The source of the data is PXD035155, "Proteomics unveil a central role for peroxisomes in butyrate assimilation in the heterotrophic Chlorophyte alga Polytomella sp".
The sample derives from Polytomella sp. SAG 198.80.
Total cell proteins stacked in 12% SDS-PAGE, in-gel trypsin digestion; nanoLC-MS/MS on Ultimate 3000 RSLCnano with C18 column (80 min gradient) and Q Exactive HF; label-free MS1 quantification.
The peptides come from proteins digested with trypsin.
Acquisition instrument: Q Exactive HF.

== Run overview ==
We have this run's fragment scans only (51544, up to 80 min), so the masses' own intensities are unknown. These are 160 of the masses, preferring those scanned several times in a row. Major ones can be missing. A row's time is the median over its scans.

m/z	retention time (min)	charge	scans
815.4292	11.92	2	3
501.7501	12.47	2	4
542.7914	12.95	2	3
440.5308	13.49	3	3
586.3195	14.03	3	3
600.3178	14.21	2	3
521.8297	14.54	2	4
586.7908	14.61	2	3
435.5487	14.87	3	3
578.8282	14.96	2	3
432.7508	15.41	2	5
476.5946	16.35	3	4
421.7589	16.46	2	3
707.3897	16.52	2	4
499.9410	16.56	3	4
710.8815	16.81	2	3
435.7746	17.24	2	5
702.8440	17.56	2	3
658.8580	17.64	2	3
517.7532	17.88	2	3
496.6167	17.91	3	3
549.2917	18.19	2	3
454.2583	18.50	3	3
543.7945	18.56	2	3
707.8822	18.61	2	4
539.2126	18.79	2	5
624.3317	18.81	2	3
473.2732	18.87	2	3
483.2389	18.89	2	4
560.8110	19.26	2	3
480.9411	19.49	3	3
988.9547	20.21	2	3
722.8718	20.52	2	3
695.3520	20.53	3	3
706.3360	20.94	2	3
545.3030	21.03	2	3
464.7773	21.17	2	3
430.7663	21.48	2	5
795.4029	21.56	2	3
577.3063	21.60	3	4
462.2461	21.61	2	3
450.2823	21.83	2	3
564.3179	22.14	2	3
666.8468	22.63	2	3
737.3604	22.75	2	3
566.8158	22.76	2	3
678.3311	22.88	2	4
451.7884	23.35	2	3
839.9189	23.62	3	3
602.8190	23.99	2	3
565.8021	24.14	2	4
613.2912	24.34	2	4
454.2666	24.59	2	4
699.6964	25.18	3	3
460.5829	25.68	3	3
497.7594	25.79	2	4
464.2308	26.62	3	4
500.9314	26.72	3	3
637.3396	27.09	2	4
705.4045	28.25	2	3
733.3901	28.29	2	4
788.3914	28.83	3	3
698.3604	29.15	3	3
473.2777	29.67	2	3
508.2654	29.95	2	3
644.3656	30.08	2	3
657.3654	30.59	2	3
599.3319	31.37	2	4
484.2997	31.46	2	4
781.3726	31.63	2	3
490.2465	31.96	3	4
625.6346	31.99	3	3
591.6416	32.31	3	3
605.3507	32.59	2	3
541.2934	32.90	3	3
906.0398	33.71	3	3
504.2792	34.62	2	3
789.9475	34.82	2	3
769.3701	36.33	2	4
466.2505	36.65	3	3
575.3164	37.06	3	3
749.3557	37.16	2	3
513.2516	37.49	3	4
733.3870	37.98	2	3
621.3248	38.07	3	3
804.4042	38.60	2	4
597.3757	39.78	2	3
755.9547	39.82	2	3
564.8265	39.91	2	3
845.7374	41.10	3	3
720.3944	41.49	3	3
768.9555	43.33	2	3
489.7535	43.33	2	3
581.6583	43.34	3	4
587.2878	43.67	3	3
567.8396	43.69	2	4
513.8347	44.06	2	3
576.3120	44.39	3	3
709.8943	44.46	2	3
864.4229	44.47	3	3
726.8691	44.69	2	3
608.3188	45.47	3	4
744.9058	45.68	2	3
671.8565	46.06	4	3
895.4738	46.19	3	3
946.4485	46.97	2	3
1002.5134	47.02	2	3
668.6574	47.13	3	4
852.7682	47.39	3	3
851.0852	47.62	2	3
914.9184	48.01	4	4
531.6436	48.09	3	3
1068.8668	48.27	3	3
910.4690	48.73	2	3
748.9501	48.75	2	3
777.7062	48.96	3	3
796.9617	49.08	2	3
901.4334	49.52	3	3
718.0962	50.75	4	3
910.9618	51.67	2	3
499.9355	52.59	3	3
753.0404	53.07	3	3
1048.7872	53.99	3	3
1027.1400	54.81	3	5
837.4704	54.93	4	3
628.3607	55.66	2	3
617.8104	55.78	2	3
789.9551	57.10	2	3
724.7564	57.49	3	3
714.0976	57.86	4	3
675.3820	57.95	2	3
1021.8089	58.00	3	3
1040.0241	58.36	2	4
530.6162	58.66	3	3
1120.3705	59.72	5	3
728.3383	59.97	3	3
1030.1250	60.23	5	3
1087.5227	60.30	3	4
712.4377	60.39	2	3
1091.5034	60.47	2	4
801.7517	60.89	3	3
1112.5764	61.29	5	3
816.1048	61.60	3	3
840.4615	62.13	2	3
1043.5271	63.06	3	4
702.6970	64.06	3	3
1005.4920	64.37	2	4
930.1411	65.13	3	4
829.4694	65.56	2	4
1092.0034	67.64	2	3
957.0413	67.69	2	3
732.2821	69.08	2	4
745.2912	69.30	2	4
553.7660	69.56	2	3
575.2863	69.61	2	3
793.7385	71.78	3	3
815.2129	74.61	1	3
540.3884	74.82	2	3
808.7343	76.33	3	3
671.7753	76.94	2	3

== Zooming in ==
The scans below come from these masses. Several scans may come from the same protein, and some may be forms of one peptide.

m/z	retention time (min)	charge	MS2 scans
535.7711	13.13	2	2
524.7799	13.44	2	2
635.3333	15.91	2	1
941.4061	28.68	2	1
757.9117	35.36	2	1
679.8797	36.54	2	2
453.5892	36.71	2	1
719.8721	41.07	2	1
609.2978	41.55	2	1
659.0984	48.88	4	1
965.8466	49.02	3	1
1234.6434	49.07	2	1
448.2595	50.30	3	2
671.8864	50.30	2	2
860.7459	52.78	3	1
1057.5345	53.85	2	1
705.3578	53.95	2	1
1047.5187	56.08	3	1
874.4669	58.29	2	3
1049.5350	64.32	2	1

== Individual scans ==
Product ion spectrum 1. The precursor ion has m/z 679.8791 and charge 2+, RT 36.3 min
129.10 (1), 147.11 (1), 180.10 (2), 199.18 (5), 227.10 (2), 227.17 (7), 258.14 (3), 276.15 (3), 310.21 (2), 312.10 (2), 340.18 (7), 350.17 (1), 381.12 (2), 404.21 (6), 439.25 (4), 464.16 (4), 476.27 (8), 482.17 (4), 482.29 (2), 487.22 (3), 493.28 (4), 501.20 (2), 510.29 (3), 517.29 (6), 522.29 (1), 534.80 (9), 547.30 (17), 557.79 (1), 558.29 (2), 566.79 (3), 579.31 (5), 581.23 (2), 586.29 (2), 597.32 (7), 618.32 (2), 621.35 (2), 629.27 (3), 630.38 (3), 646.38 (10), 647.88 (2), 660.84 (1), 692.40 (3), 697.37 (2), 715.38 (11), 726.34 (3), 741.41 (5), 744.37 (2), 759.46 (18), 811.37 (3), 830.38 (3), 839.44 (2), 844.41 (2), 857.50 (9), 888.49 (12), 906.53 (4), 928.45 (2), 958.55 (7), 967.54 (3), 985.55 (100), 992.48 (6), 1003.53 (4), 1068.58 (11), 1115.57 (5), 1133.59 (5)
Peaks accounted for: y1 +K 147.11 | y2 +E 276.15 | y4 +SI 476.27 | y5 +A 547.30 | y6 +V 646.38 | y7 +L 759.46 | y8 +E 888.49 | y9 +P 985.55 | y9^2 493.28 | y10^2 +M[+15.9949] 566.79 | b2 +LL 227.17 | y1-H2O 129.10 | y2-H2O 258.14 | y9-H2O 967.54 | y10-CH4SO 1068.58 | y10-NH3 1115.57 | y10-CH4SO^2 534.80 | y10-H2O^2 557.79 | y10-NH3^2 558.29 | b3-CH4SO 310.21 | b9-CH4SO 906.53 | a2 199.18 | prec-CH4SO^2 647.88 | int PE 227.10 | int PEL 340.18 | int PELV 439.25 | int LM[+15.9949]PE 487.22 | int PELVA 510.29 | int PELVAS 597.32
Best hit: LLM[+15.9949]PELVASIEK
Chance of being right: 99%

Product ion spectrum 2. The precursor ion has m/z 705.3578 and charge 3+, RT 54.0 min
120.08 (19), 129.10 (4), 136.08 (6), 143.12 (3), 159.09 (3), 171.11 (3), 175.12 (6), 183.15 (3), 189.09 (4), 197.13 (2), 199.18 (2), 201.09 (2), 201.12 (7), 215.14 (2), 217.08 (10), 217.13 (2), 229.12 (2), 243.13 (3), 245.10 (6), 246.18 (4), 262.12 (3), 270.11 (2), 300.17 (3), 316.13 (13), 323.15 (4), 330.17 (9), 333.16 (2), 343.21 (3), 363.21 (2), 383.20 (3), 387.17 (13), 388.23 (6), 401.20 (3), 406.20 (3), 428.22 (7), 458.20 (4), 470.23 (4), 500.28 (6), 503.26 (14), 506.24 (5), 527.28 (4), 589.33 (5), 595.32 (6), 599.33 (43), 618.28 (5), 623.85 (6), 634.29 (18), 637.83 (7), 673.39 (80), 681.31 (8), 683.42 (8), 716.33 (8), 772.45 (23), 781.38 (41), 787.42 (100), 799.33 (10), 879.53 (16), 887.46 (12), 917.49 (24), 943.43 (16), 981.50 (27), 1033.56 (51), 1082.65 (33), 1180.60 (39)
Peaks accounted for: y2 +VK 246.18 | y6 673.39 | y7 +V 772.45 | y10 +GGF 1033.56 | b2 +SE 217.08 | b3 +I 330.17 | b4 +A 401.20 | b7 +PM[+15.9949]A 716.33 | y1-H2O 129.10 | b4-H2O 383.20 | a2 189.09 | int APM[+15.9949] 316.13 | int APM[+15.9949]A 387.17 | int GQEI 428.22 | imm. F 120.08
Best hit: SEIAPM[+15.9949]AAFFGGFVGQEIVK
Chance of being right: 90%

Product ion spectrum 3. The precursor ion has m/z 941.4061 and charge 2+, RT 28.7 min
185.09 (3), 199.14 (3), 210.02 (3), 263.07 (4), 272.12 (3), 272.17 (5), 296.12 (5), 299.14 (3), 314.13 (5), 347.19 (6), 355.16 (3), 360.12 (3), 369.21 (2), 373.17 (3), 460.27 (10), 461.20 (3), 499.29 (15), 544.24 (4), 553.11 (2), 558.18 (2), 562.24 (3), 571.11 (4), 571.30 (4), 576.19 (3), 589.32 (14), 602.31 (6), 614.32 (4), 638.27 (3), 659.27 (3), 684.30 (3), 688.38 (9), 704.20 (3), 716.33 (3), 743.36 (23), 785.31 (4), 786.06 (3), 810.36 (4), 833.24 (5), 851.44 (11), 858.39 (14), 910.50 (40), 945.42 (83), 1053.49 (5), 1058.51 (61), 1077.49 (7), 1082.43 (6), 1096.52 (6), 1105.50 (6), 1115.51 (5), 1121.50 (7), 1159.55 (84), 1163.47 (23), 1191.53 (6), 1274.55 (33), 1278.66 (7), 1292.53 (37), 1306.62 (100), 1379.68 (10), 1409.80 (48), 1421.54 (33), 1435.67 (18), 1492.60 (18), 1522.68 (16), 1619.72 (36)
Peaks accounted for: y2 +PR 272.17 | y4 +NI 499.29 | y5 +D 614.32 | y6 +E 743.36 | y7 +D 858.39 | y8 +S 945.42 | y9 +I 1058.51 | y10 +T 1159.55 | y11 +F 1306.62 | y12 +E 1435.67 | y13 +S 1522.68 | b2 +M[+15.9949]D 263.07 | b3 +P 360.12 | b5 +SE 576.19 | b3-CH4SO 296.12 | b5-H2O 558.18 | int PS 185.09 | int PSE 314.13 | int PSEF 461.20 | int PSEFT 562.24
Best hit: M[+15.9949]DPSEFTISDEDNIPR
Chance of being right: 99%

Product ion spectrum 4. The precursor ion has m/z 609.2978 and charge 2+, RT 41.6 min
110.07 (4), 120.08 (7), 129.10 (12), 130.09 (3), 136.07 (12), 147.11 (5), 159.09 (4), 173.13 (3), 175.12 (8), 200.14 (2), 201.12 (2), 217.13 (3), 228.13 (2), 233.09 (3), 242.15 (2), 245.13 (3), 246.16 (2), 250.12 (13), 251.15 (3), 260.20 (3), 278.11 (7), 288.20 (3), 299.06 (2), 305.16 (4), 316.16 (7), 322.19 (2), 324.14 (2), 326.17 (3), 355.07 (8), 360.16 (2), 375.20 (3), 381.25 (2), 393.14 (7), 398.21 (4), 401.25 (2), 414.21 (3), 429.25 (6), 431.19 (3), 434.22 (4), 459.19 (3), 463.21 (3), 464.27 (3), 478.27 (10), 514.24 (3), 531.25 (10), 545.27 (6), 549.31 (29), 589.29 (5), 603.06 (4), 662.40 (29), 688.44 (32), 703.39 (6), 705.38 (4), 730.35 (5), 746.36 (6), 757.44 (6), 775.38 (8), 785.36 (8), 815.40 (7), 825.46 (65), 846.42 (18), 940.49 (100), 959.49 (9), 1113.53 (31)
Peaks accounted for: y1 +R 175.12 | y2 +F 322.19 | y4 +GV 478.27 | y5 +A 549.31 | y6 +L 662.40 | y7 +Y 825.46 | y8 +D 940.49 | b2 +NY 278.11 | b3 +D 393.14 | y2-NH3 305.16 | a2 250.12 | int AGV 228.13 | int LAG 242.15 | int AGVF 375.20 | imm. F 120.08 | imm. Y 136.07
Best hit: NYDYLAGVFR
Chance of being right: 99%
Probably mixed in: KTWDPFAIIK (2+), giving y1 147.11 | y2 260.20 | b4 531.25 | y6 688.44 | b6 775.38 | b8 959.49

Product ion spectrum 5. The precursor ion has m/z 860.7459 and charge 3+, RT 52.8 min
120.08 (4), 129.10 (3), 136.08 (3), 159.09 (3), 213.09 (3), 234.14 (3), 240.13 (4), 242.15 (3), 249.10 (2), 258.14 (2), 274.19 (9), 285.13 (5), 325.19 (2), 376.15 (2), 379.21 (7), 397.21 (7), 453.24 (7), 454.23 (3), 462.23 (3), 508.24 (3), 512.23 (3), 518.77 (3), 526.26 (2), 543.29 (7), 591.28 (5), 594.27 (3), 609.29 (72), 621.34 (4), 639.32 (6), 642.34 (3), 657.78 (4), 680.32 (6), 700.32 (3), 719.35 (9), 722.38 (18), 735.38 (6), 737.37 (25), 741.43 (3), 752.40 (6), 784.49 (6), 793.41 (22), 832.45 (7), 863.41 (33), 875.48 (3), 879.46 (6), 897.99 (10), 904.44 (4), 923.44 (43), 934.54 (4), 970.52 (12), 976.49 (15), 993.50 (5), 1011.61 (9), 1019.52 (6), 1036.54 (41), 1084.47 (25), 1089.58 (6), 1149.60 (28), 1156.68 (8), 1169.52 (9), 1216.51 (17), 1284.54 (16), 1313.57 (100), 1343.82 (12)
Peaks accounted for: y2 +SK 234.14 | y3 +Y 397.21 | y4 +D 512.23 | y5 +P 609.29 | y6 +L 722.38 | y7 +A 793.41 | y10 +SC[+57.0215]E 1169.52 | y11 +D 1284.54 | b2 +FH 285.13 | b6 737.37 | b7 +W 923.44 | b7^2 462.23 | b8 +L 1036.54 | b8^2 518.77 | b9 +L 1149.60 | y1-H2O 129.10 | y3-H2O 379.21 | y5-H2O 591.28 | y8-H2O 904.44 | b8-NH3 1019.52 | int PD 213.09 | int PLN 325.19 | int PDY 376.15 | int PLNQ 453.24 | int PLNQW 639.32 | int PLNQWL 752.40 | imm. F 120.08 | imm. Y 136.08 | imm. W 159.09
Best hit: FHPLNQWLLFDSC[+57.0215]EALPDYSK
Chance of being right: 99%

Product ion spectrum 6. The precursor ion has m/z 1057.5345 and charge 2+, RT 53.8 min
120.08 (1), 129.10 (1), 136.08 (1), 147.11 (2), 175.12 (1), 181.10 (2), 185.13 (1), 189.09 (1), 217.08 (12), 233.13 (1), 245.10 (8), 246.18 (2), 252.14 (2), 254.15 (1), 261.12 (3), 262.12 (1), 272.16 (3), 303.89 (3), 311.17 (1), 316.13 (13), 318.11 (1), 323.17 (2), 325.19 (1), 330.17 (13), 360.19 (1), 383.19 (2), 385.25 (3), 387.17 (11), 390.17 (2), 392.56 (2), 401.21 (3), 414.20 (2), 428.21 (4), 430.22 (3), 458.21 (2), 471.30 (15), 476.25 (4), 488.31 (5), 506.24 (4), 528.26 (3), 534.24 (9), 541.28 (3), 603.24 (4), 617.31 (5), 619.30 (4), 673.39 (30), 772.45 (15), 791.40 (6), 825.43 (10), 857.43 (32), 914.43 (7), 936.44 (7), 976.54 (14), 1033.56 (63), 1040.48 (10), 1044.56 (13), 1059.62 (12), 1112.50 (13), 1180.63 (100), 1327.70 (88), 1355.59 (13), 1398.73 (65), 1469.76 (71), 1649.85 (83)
The same neutral mass as scan 2, in a different charge state and at about the same time. The peaks in common include scan 2's b2, b3, b4, y2, y6, y7 and y10.
Peaks accounted for: y1 +K 147.11 | y2 +V 246.18 | y4 +EI 488.31 | y6 +GQ 673.39 | y7 +V 772.45 | y9 +GF 976.54 | y10 +G 1033.56 | y11 +F 1180.63 | y12 +F 1327.70 | y13 +A 1398.73 | y14 +A 1469.76 | y16^2 +PM[+15.9949] 857.43 | b2 +SE 217.08 | b3 +I 330.17 | b4 +A 401.21 | y1-H2O 129.10 | b4-H2O 383.19 | a2 189.09 | int IA 185.13 | int PM[+15.9949] 245.10 | int FGG 262.12 | int APM[+15.9949] 316.13 | int APM[+15.9949]A 387.17 | int VGQE 414.20 | int PM[+15.9949]AAF 534.24 | imm. F 120.08
Best hit: SEIAPM[+15.9949]AAFFGGFVGQEIVK
Chance of being right: 99%

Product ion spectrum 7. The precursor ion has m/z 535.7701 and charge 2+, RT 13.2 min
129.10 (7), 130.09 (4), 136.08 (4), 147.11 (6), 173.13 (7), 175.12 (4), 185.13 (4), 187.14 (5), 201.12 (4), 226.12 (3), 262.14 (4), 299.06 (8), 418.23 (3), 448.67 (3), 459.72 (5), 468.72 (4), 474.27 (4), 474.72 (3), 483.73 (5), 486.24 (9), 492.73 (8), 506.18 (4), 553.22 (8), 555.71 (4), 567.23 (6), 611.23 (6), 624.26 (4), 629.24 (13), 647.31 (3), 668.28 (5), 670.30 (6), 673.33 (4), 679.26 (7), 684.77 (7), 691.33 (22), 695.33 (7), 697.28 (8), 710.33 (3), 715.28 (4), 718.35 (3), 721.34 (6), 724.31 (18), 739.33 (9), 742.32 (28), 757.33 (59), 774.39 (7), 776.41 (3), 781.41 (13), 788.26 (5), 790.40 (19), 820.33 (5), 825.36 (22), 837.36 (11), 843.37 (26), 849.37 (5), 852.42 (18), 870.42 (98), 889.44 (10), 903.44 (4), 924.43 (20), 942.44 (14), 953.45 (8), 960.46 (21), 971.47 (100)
Peaks accounted for: y1 +K 147.11 | y2 +D 262.14 | y4 +GV 418.23 | y6 +TE[+21.9819] 670.30 | y7 +S 757.33 | y8 +L 870.42 | y9 +T 971.47 | y9^2 486.24 | b2 +VT 201.12 | b7 710.33 | b9 +VD 924.43 | y1-H2O 129.10 | y1-NH3 130.09 | y9-H2O 953.45 | a2 173.13
Best hit: VTLSTEGVDK and a sodium ion in place of a proton (+21.982 Da), position not fixed by the fragments
Chance of being right: 90%

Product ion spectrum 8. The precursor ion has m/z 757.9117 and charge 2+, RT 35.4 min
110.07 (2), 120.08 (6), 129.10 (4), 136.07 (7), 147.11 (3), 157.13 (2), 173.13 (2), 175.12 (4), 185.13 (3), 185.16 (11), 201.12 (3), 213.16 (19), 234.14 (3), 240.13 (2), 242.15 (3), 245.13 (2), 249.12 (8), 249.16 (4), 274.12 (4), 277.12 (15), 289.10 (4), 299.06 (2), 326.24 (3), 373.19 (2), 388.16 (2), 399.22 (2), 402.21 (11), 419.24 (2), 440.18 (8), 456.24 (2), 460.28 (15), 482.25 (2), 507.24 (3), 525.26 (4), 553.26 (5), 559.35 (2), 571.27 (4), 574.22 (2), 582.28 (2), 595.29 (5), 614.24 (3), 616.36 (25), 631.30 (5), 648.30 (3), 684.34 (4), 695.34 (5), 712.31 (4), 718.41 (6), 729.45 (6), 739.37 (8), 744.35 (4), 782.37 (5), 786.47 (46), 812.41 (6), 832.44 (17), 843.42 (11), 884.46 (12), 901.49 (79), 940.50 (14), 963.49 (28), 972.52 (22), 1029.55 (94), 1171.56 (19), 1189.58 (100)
Peaks accounted for: y1 +K 147.11 | y4 +EIA 460.28 | y5 +V 559.35 | y6 +G 616.36 | y7 +L 729.45 | y8 +G 786.47 | y9 +N[+0.9840] 901.49 | y10 +A 972.52 | y11 +G 1029.55 | y12 +C[+57.0215] 1189.58 | y12^2 595.29 | b2 +VL 213.16 | b3 +I 326.24 | y1-H2O 129.10 | y2-NH3 201.12 | y9-NH3 884.46 | y12-H2O 1171.56 | a2 185.16 | int IA-CO 157.13 | int IA 185.13 | int IC[+57.0215] 274.12 | int C[+57.0215]GA 289.10 | int LGVE 399.22
Best hit: VLIC[+57.0215]GAN[+0.9840]GLGVEIAK
Chance of being right: 99%

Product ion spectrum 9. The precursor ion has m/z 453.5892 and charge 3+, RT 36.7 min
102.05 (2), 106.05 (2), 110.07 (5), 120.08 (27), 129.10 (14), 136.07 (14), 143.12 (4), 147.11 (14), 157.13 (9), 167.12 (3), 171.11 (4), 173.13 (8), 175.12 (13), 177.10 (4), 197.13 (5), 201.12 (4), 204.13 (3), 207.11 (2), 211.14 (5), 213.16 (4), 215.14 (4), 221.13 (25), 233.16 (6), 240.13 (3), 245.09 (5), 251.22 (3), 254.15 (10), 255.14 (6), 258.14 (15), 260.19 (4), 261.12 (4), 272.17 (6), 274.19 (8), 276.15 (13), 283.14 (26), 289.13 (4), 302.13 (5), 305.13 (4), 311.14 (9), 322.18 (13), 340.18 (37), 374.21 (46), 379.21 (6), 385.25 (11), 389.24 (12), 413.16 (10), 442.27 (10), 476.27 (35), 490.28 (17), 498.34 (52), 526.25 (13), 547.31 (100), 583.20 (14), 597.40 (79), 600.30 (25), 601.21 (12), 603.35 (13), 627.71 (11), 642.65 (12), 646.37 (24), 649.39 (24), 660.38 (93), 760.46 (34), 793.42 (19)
The same neutral mass as scan 1, in a different charge state and at about the same time. Shared peaks include scan 1's y1, y2, y4, y5 and y6.
Peaks accounted for: y1 +K 147.11 | y2 +E 276.15 | y3 +I 389.24 | y4 +S 476.27 | y5 +A 547.31 | y6 +V 646.37 | b3 +LLM[+15.9949] 374.21 | b5 +PE 600.30 | y1-H2O 129.10 | y2-H2O 258.14 | b6-CH4SO 649.39 | int PEL 340.18 | imm. E 102.05
Best hit: LLM[+15.9949]PELVASIEK
Chance of being right: 99%

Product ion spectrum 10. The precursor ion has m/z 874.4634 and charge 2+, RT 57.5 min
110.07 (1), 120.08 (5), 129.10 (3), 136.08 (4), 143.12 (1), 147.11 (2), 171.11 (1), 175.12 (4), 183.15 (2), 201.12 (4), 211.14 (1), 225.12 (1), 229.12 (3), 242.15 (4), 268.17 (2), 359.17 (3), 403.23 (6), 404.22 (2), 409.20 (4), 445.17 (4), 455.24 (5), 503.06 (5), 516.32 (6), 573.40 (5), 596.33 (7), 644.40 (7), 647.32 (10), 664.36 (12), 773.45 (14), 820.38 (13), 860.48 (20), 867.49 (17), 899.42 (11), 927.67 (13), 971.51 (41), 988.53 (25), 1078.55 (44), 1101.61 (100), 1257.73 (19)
Peaks accounted for: y1 +R 175.12 | y3 +VE 403.23 | y4 +I 516.32 | y7 +GSL 773.45 | y8 +S 860.48 | y9 +Q 988.53 | y10 +L 1101.61 | y12 +GV 1257.73 | b2 +DL 229.12 | y9-NH3 971.51 | a2 201.12 | int LQ 242.15 | imm. F 120.08
Best hit: DLFDGVLQSGSLIVER
Chance of being right: 99%

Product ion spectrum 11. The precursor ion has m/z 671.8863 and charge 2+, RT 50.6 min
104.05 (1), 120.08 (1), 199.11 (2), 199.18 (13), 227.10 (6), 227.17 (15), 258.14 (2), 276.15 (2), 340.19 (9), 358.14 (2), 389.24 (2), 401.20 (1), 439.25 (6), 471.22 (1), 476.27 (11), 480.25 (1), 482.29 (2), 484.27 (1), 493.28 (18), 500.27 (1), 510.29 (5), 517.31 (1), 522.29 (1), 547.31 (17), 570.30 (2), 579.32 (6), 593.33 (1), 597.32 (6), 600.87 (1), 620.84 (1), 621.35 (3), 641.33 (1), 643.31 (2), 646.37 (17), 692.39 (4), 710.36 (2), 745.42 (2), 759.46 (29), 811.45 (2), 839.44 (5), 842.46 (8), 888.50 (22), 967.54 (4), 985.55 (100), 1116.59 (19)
Relative to scan 1, the neutral mass is about 15.99 Da lighter. Shared peaks include that scan's y2, y4, y5, y6, y7, y8, y9 and y9^2.
Peaks accounted for: y2 +EK 276.15 | y3 +I 389.24 | y4 +S 476.27 | y5 +A 547.31 | y6 +V 646.37 | y7 +L 759.46 | y8 +E 888.50 | y9 +P 985.55 | y9^2 493.28 | y10 +M 1116.59 | b2 +LL 227.17 | y2-H2O 258.14 | y9-H2O 967.54 | a2 199.18 | int PE-CO 199.11 | int PE 227.10 | int PEL 340.19 | int MPE 358.14 | int ASIE 401.20 | int PELV 439.25 | int LMPE 471.22 | int PELVA 510.29 | int PELVAS 597.32 | imm. M 104.05
Best hit: LLMPELVASIEK
Chance of being right: 99%

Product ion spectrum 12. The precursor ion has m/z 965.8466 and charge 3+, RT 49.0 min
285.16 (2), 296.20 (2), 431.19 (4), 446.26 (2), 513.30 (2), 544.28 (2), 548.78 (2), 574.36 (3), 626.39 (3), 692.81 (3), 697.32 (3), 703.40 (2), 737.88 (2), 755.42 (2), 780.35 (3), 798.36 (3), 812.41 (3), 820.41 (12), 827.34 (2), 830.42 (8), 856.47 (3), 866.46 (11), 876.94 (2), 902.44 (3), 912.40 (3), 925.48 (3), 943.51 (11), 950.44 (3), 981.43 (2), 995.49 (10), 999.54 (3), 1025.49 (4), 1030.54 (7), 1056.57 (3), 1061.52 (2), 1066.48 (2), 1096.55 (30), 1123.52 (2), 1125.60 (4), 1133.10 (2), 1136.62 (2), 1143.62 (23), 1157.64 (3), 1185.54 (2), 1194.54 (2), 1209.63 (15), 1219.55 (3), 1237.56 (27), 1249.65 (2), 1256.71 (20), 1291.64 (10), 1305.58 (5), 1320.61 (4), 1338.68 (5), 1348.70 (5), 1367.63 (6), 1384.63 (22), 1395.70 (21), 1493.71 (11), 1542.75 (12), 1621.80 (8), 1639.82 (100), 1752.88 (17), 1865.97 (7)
Peaks accounted for: y4 446.26 | y5 +K 574.36 | y6 +E 703.40 | y7 +Y 866.46 | y8 +E 995.49 | y9 +T 1096.55 | y9^2 548.78 | y10 +I 1209.63 | y11 +E 1338.68 | y12 +G 1395.70 | y13 +F 1542.75 | y14 +P 1639.82 | y14^2 820.41 | y15 +I 1752.88 | y16 +I 1865.97 | y20^2 1133.10 | y23^2 +STE 1291.64 | b9 902.44 | b10 +K 1030.54 | b11 +I 1143.62 | b12 +I 1256.71 | y14-H2O 1621.80 | b3-H2O 296.20 | b11-H2O 1125.60 | int PFGE 431.19 | int PFGEI 544.28
Best hit: VTLSTEGVDKIIPFGEITEYEKEGLK
Chance of being right: 99%

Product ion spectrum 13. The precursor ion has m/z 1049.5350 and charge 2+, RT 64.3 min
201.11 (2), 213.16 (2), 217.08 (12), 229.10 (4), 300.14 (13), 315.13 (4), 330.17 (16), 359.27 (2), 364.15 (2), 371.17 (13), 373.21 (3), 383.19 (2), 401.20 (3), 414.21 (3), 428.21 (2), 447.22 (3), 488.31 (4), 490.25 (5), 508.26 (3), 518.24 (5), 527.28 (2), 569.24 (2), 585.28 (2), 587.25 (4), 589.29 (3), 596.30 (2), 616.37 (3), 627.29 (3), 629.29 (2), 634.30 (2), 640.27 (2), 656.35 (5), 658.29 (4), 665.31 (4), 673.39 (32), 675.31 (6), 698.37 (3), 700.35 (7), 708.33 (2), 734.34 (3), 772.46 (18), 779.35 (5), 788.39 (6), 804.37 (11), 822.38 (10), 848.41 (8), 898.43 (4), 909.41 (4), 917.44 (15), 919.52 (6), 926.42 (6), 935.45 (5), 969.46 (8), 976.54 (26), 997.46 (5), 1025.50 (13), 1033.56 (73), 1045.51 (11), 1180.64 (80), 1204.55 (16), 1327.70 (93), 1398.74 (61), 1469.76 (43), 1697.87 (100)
Relative to scan 2, the neutral mass is about 16.00 Da lighter. Shared peaks include that scan's b2, b3, b4, y6, y7 and y10.
Peaks accounted for: y3 +IVK 359.27 | y4 +E 488.31 | y5 +Q 616.37 | y6 +G 673.39 | y7 +V 772.46 | y8 +F 919.52 | y9 +G 976.54 | y10 +G 1033.56 | y11 +F 1180.64 | y12 +F 1327.70 | y13 +A 1398.74 | y14 +A 1469.76 | y16 +PM 1697.87 | b2 +SE 217.08 | b3 +I 330.17 | b4 +A 401.20 | b6 +PM 629.29 | y6-NH3 656.35 | b4-H2O 383.19 | a4 373.21 | int PM-CO 201.11 | int IV 213.16 | int PM 229.10 | int APM 300.14 | int GQE 315.13 | int APMA 371.17 | int GQEI 428.21 | int PMAAF 518.24 | int PMAAFF 665.31
Best hit: SEIAPMAAFFGGFVGQEIVK
Chance of being right: 99%

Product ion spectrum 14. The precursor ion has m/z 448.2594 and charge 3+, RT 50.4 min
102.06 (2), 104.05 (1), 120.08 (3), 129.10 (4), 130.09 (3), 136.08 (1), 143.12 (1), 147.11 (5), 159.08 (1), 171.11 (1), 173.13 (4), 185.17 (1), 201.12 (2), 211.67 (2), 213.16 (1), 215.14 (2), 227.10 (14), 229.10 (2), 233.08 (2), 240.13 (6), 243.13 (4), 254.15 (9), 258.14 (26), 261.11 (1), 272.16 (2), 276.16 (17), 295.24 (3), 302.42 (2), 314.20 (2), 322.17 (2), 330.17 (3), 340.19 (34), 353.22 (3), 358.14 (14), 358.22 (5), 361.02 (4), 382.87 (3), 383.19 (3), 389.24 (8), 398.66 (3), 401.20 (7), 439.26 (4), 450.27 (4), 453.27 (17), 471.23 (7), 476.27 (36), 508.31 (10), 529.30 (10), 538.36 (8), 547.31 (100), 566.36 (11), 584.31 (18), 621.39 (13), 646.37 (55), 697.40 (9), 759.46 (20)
Same neutral mass as scan 11, in a different charge state and at about the same time. The peaks in common include that scan's y2, y3, y4, y5, y6 and y7.
Peaks accounted for: y1 +K 147.11 | y2 +E 276.16 | y3 +I 389.24 | y4 +S 476.27 | y5 +A 547.31 | y6 +V 646.37 | y7 +L 759.46 | b3 +LLM 358.22 | b5 +PE 584.31 | b6 +L 697.40 | y1-H2O 129.10 | y1-NH3 130.09 | y2-H2O 258.14 | y5-H2O 529.30 | int VA-CO 143.12 | int AS 159.08 | int VA 171.11 | int SI-CO 173.13 | int LV-CO 185.17 | int SI 201.12 | int LV 213.16 | int EL-CO 215.14 | int PE 227.10 | int MP 229.10 | int EL 243.13 | int ASI-H2O 254.15 | int ASI 272.16 | int SIE 330.17 | int PEL 340.19 | int MPE 358.14 | int ASIE 401.20 | imm. E 102.06 | imm. M 104.05
Best hit: LLMPELVASIEK
Chance of being right: 99%

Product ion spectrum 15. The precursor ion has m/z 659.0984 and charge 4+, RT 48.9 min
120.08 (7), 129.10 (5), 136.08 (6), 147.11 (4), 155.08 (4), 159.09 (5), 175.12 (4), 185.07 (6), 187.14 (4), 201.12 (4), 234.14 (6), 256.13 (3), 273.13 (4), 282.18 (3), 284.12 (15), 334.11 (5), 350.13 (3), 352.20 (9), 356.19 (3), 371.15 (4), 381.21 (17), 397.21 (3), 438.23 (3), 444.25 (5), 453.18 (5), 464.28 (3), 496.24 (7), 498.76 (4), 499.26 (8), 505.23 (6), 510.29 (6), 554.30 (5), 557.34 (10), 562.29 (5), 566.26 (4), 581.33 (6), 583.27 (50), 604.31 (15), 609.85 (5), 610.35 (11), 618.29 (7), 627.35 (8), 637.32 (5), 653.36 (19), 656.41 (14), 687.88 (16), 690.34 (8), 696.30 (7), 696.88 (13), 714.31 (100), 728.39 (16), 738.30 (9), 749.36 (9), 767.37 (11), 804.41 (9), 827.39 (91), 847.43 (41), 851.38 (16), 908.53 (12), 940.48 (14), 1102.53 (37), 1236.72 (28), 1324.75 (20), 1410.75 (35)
Peaks accounted for: y1 +K 147.11 | y2 +S 234.14 | y3 +F 381.21 | y4 +D 496.24 | y5 +S 583.27 | y6 +M 714.31 | y7 +L 827.39 | y8 +I 940.48 | b3 +TLH 352.20 | b4 +F 499.26 | b5 +K 627.35 | b8 +PLA 908.53 | b11 +QSL 1236.72 | b13 +SS 1410.75 | y1-H2O 129.10 | y6-H2O 696.30 | y13-H2O^2 690.34 | b9-NH3^2 510.29 | b11-H2O^2 609.85 | b11-NH3^2 610.35 | b12-H2O^2 653.36 | b13-H2O^2 696.88 | a2 187.14 | int PG 155.08 | int SL 201.12 | int PLA 282.18 | int PGE 284.12 | int MSD 334.11 | int SDF 350.13 | int SPGE 371.15 | imm. F 120.08
Best hit: TLHFKPLAQSLSSPGEILMSDFSK
Chance of being right: 99%

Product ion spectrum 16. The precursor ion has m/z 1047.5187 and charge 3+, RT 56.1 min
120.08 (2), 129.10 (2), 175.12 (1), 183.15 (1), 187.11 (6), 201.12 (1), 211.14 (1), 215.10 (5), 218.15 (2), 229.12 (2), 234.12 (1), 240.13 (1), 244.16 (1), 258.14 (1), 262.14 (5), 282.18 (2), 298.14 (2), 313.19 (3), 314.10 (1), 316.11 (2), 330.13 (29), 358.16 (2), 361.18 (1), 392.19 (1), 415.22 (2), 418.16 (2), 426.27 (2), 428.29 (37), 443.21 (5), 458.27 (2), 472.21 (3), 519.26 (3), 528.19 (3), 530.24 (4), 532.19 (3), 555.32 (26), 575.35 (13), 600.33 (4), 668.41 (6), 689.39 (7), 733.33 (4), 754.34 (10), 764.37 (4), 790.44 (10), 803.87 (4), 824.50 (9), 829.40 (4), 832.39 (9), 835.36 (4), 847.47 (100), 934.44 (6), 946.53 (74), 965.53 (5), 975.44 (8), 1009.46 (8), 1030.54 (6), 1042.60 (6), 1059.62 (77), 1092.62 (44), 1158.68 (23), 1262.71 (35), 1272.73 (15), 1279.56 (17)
Peaks accounted for: y2 +AK 218.15 | y4 +PL 428.29 | y5 +F 575.35 | y6 +N 689.39 | y7 +T 790.44 | y8 +G 847.47 | y9 +V 946.53 | y10 +L 1059.62 | y11 +V 1158.68 | y12 +N 1272.73 | b2 +DV 215.10 | b3 +D 330.13 | b4 +L 443.21 | b5 +S 530.24 | y1-H2O 129.10 | y2-NH3 201.12 | y10-NH3 1042.60 | a2 187.11 | a4 415.22 | int PL-CO 183.15 | int PL 211.14 | int DL 229.12 | int VGT-H2O 240.13 | int VGT 258.14 | int PLA 282.18 | int DEA 316.11 | int NVLV 426.27 | int KDNN 472.21 | imm. F 120.08
Best hit: DVDLSEDEAYLKDNNFNVLVGTNFPLAK
Chance of being right: 99%

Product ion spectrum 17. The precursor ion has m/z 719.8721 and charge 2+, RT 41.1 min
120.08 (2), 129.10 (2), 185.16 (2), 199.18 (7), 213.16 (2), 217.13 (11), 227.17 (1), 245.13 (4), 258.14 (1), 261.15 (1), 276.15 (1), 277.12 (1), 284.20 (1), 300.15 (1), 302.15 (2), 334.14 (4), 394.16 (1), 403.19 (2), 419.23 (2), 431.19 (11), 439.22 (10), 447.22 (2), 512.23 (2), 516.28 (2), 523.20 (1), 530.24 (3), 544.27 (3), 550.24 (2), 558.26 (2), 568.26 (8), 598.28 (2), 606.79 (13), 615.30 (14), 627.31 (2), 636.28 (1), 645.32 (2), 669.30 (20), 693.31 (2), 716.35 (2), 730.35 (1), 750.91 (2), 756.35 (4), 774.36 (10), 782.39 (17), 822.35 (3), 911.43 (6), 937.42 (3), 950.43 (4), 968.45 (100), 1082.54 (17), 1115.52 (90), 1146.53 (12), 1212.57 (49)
Peaks accounted for: y2 +EK 276.15 | y3 +Y 439.22 | y4 +E 568.26 | y5 +T 669.30 | y6 +I 782.39 | y7 +E 911.43 | y8 +G 968.45 | y9 +F 1115.52 | y9^2 558.26 | y10 +P 1212.57 | y10^2 606.79 | b2 +II 227.17 | y1-H2O 129.10 | y2-H2O 258.14 | y4-H2O 550.24 | y8-H2O 950.43 | y10-NH3^2 598.28 | a2 199.18 | int PF-CO 217.13 | int PF 245.13 | int GEI 300.15 | int PFG 302.15 | int FGE 334.14 | int TEY 394.16 | int PFGE 431.19 | int FGEI 447.22 | int TEYE 523.20 | int PFGEI 544.27 | int PFGEIT 645.32 | imm. F 120.08
Best hit: IIPFGEITEYEK
Chance of being right: 99%

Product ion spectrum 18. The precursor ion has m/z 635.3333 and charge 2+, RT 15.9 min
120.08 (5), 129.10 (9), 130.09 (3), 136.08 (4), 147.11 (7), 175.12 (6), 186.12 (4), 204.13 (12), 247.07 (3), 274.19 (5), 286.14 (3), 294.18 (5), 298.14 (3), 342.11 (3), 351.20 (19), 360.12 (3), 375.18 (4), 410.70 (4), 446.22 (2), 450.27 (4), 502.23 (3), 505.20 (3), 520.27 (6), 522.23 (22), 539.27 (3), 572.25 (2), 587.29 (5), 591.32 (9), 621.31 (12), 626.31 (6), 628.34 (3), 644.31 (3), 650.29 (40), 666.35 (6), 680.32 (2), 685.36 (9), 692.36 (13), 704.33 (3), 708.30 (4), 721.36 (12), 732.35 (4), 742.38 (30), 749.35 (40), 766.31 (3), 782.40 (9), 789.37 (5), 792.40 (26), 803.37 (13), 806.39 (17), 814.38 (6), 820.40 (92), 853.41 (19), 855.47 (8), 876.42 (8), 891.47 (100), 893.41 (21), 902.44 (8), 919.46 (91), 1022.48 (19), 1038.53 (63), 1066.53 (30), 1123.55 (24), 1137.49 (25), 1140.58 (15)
Peaks accounted for: y1 +K 147.11 | y2 +G 204.13 | y3 +F 351.20 | y4 +V 450.27 | b4 522.23 | b5 +Q 650.29 | b6 +V 749.35 | b6^2 375.18 | b7 +A 820.40 | b7^2 410.70 | b8 +V 919.46 | b9 +F 1066.53 | b10 +G 1123.55 | y1-H2O 129.10 | y1-NH3 130.09 | y2-H2O 186.12 | b4-NH3 505.20 | b7-NH3 803.37 | b8-NH3 902.44 | a6 721.36 | a7 792.40 | a8 891.47 | imm. F 120.08 | imm. Y 136.08
Best hit: RYSDQVAVFGK
Chance of being right: 99%

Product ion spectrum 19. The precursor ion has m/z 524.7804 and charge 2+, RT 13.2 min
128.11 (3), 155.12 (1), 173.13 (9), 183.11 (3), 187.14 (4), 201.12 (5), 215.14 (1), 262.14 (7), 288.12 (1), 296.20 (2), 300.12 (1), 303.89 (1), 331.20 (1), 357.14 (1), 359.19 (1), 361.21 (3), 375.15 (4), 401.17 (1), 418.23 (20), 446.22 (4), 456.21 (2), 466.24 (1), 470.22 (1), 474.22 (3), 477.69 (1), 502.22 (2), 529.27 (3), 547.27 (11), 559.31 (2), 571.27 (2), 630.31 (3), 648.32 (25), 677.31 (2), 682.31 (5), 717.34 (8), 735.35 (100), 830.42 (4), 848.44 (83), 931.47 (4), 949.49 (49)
Relative to scan 7, this peptide measures about 21.98 Da lighter. The peaks in common include scan 7's b2, y2 and y4. Shifted by that mass: scan 7's y6 to 648.32, y7 to 735.35, y8 to 848.44, y9 to 949.49.
Peaks accounted for: y2 +DK 262.14 | y3 +V 361.21 | y4 +G 418.23 | y5 +E 547.27 | y6 +T 648.32 | y7 +S 735.35 | y8 +L 848.44 | y9 +T 949.49 | b2 +VT 201.12 | y5-H2O 529.27 | y6-H2O 630.31 | y7-H2O 717.34 | y8-H2O 830.42 | y9-H2O 931.47 | y9-H2O^2 466.24 | b2-H2O 183.11 | b3-H2O 296.20 | a2 173.13 | int TL-CO 187.14 | int TL 215.14 | int TEG 288.12 | int STEG 375.15 | int EGVD 401.17
Best hit: VTLSTEGVDK
Chance of being right: 99%

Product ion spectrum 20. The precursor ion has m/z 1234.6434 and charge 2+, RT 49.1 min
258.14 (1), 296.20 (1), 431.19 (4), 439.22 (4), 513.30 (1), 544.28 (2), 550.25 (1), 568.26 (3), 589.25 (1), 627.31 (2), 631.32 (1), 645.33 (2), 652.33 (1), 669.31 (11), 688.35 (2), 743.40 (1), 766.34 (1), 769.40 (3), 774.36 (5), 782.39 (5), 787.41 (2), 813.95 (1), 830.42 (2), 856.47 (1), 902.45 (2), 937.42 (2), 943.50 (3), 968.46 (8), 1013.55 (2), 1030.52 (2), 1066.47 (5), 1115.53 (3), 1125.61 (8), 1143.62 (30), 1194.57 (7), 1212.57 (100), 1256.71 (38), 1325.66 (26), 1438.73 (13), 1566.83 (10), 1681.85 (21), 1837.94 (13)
Compared with scan 12, this peptide measures about 427.25 Da lighter. Recurring here: that scan's b9, b11 and b12. Shifted by that mass: that scan's y7 to 439.22 (y3 here), y9 to 669.31 (y5 here), y10 to 782.39 (y6 here), y12 to 968.46 (y8 here), y14 to 1212.57 (y10 here).
Peaks accounted for: y3 +YEK 439.22 | y4 +E 568.26 | y5 +T 669.31 | y6 +I 782.39 | y8 +GE 968.46 | y9 +F 1115.53 | y10 +P 1212.57 | y11 +I 1325.66 | y12 +I 1438.73 | y13 +K 1566.83 | y14 +D 1681.85 | y16 +GV 1837.94 | b6 631.32 | b7 +G 688.35 | b8 +V 787.41 | b9 +D 902.45 | b11 +KI 1143.62 | b12 +I 1256.71 | y2-H2O 258.14 | y4-H2O 550.25 | y10-H2O 1194.57 | b3-H2O 296.20 | b8-H2O 769.40 | b11-H2O 1125.61 | int PFGE 431.19 | int PFGEI 544.28
Best hit: VTLSTEGVDKIIPFGEITEYEK
Chance of being right: 99%

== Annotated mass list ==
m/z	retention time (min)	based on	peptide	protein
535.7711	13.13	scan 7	VTLSTEGVDK, carrying a sodium ion in place of a proton (+21.982 Da) at an undetermined site	Malate dehydrogenase (A0A6U0Y689)
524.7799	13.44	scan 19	VTLSTEGVDK	Malate dehydrogenase (A0A6U0Y689)
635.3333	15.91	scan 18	RYSDQVAVFGK	Ubiquitin-like 1-activating enzyme E1A (A0A7S0VEH5)
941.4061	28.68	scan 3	M[+15.9949]DPSEFTISDEDNIPR	Ubiquitin-like 1-activating enzyme E1A (A0A7S0VEH5)
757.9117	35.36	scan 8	VLIC[+57.0215]GAN[+0.9840]GLGVEIAK	Ubiquitin-like 1-activating enzyme E1A (A0A7S0VEH5)
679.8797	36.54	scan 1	LLM[+15.9949]PELVASIEK	Malate dehydrogenase (A0A6U0Y689)
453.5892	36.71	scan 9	LLM[+15.9949]PELVASIEK	Malate dehydrogenase (A0A6U0Y689)
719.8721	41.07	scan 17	IIPFGEITEYEK	Malate dehydrogenase (A0A6U0Y689)
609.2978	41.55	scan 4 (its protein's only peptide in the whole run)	NYDYLAGVFR	Protein-serine/threonine kinase (A0A7S0VAE5) (rests on one peptide)
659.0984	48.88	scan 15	TLHFKPLAQSLSSPGEILMSDFSK	Ubiquitin-like 1-activating enzyme E1A (A0A7S0VEH5)
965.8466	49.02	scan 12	VTLSTEGVDKIIPFGEITEYEKEGLK	Malate dehydrogenase (A0A6U0Y689)
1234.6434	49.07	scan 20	VTLSTEGVDKIIPFGEITEYEK	Malate dehydrogenase (A0A6U0Y689)
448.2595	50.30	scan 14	LLMPELVASIEK	Malate dehydrogenase (A0A6U0Y689)
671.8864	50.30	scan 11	LLMPELVASIEK	Malate dehydrogenase (A0A6U0Y689)
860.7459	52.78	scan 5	FHPLNQWLLFDSC[+57.0215]EALPDYSK	Ubiquitin-like 1-activating enzyme E1A (A0A7S0VEH5)
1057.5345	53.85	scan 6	SEIAPM[+15.9949]AAFFGGFVGQEIVK	Ubiquitin-like 1-activating enzyme E1A (A0A7S0VEH5)
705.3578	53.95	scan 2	SEIAPM[+15.9949]AAFFGGFVGQEIVK	Ubiquitin-like 1-activating enzyme E1A (A0A7S0VEH5)
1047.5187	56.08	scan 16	DVDLSEDEAYLKDNNFNVLVGTNFPLAK	Ubiquitin-like 1-activating enzyme E1A (A0A7S0VEH5)
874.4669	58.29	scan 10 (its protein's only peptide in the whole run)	DLFDGVLQSGSLIVER	CoA carboxyltransferase C-terminal domain-containing protein (A0A7S0V465) (rests on one peptide)
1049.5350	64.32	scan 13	SEIAPMAAFFGGFVGQEIVK	Ubiquitin-like 1-activating enzyme E1A (A0A7S0VEH5)

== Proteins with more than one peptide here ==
- Scans 1, 7, 9, 11, 12, 14, 17, 19 and 20: 5 peptides of Malate dehydrogenase (PPAR00522_LOCUS17819, A0A6U0Y689, Polytomella parva). These scans cover residues 290-327 of its 335 residues.
- Scans 2, 3, 5, 6, 8, 13, 15, 16 and 18: 7 peptides of Ubiquitin-like 1-activating enzyme E1A (PPAR00522_LOCUS17357, A0A7S0VEH5, Polytomella parva). These scans cover residues 57-71, 132-159, 294-317, 390-409 and 415-462 of its 510 residues.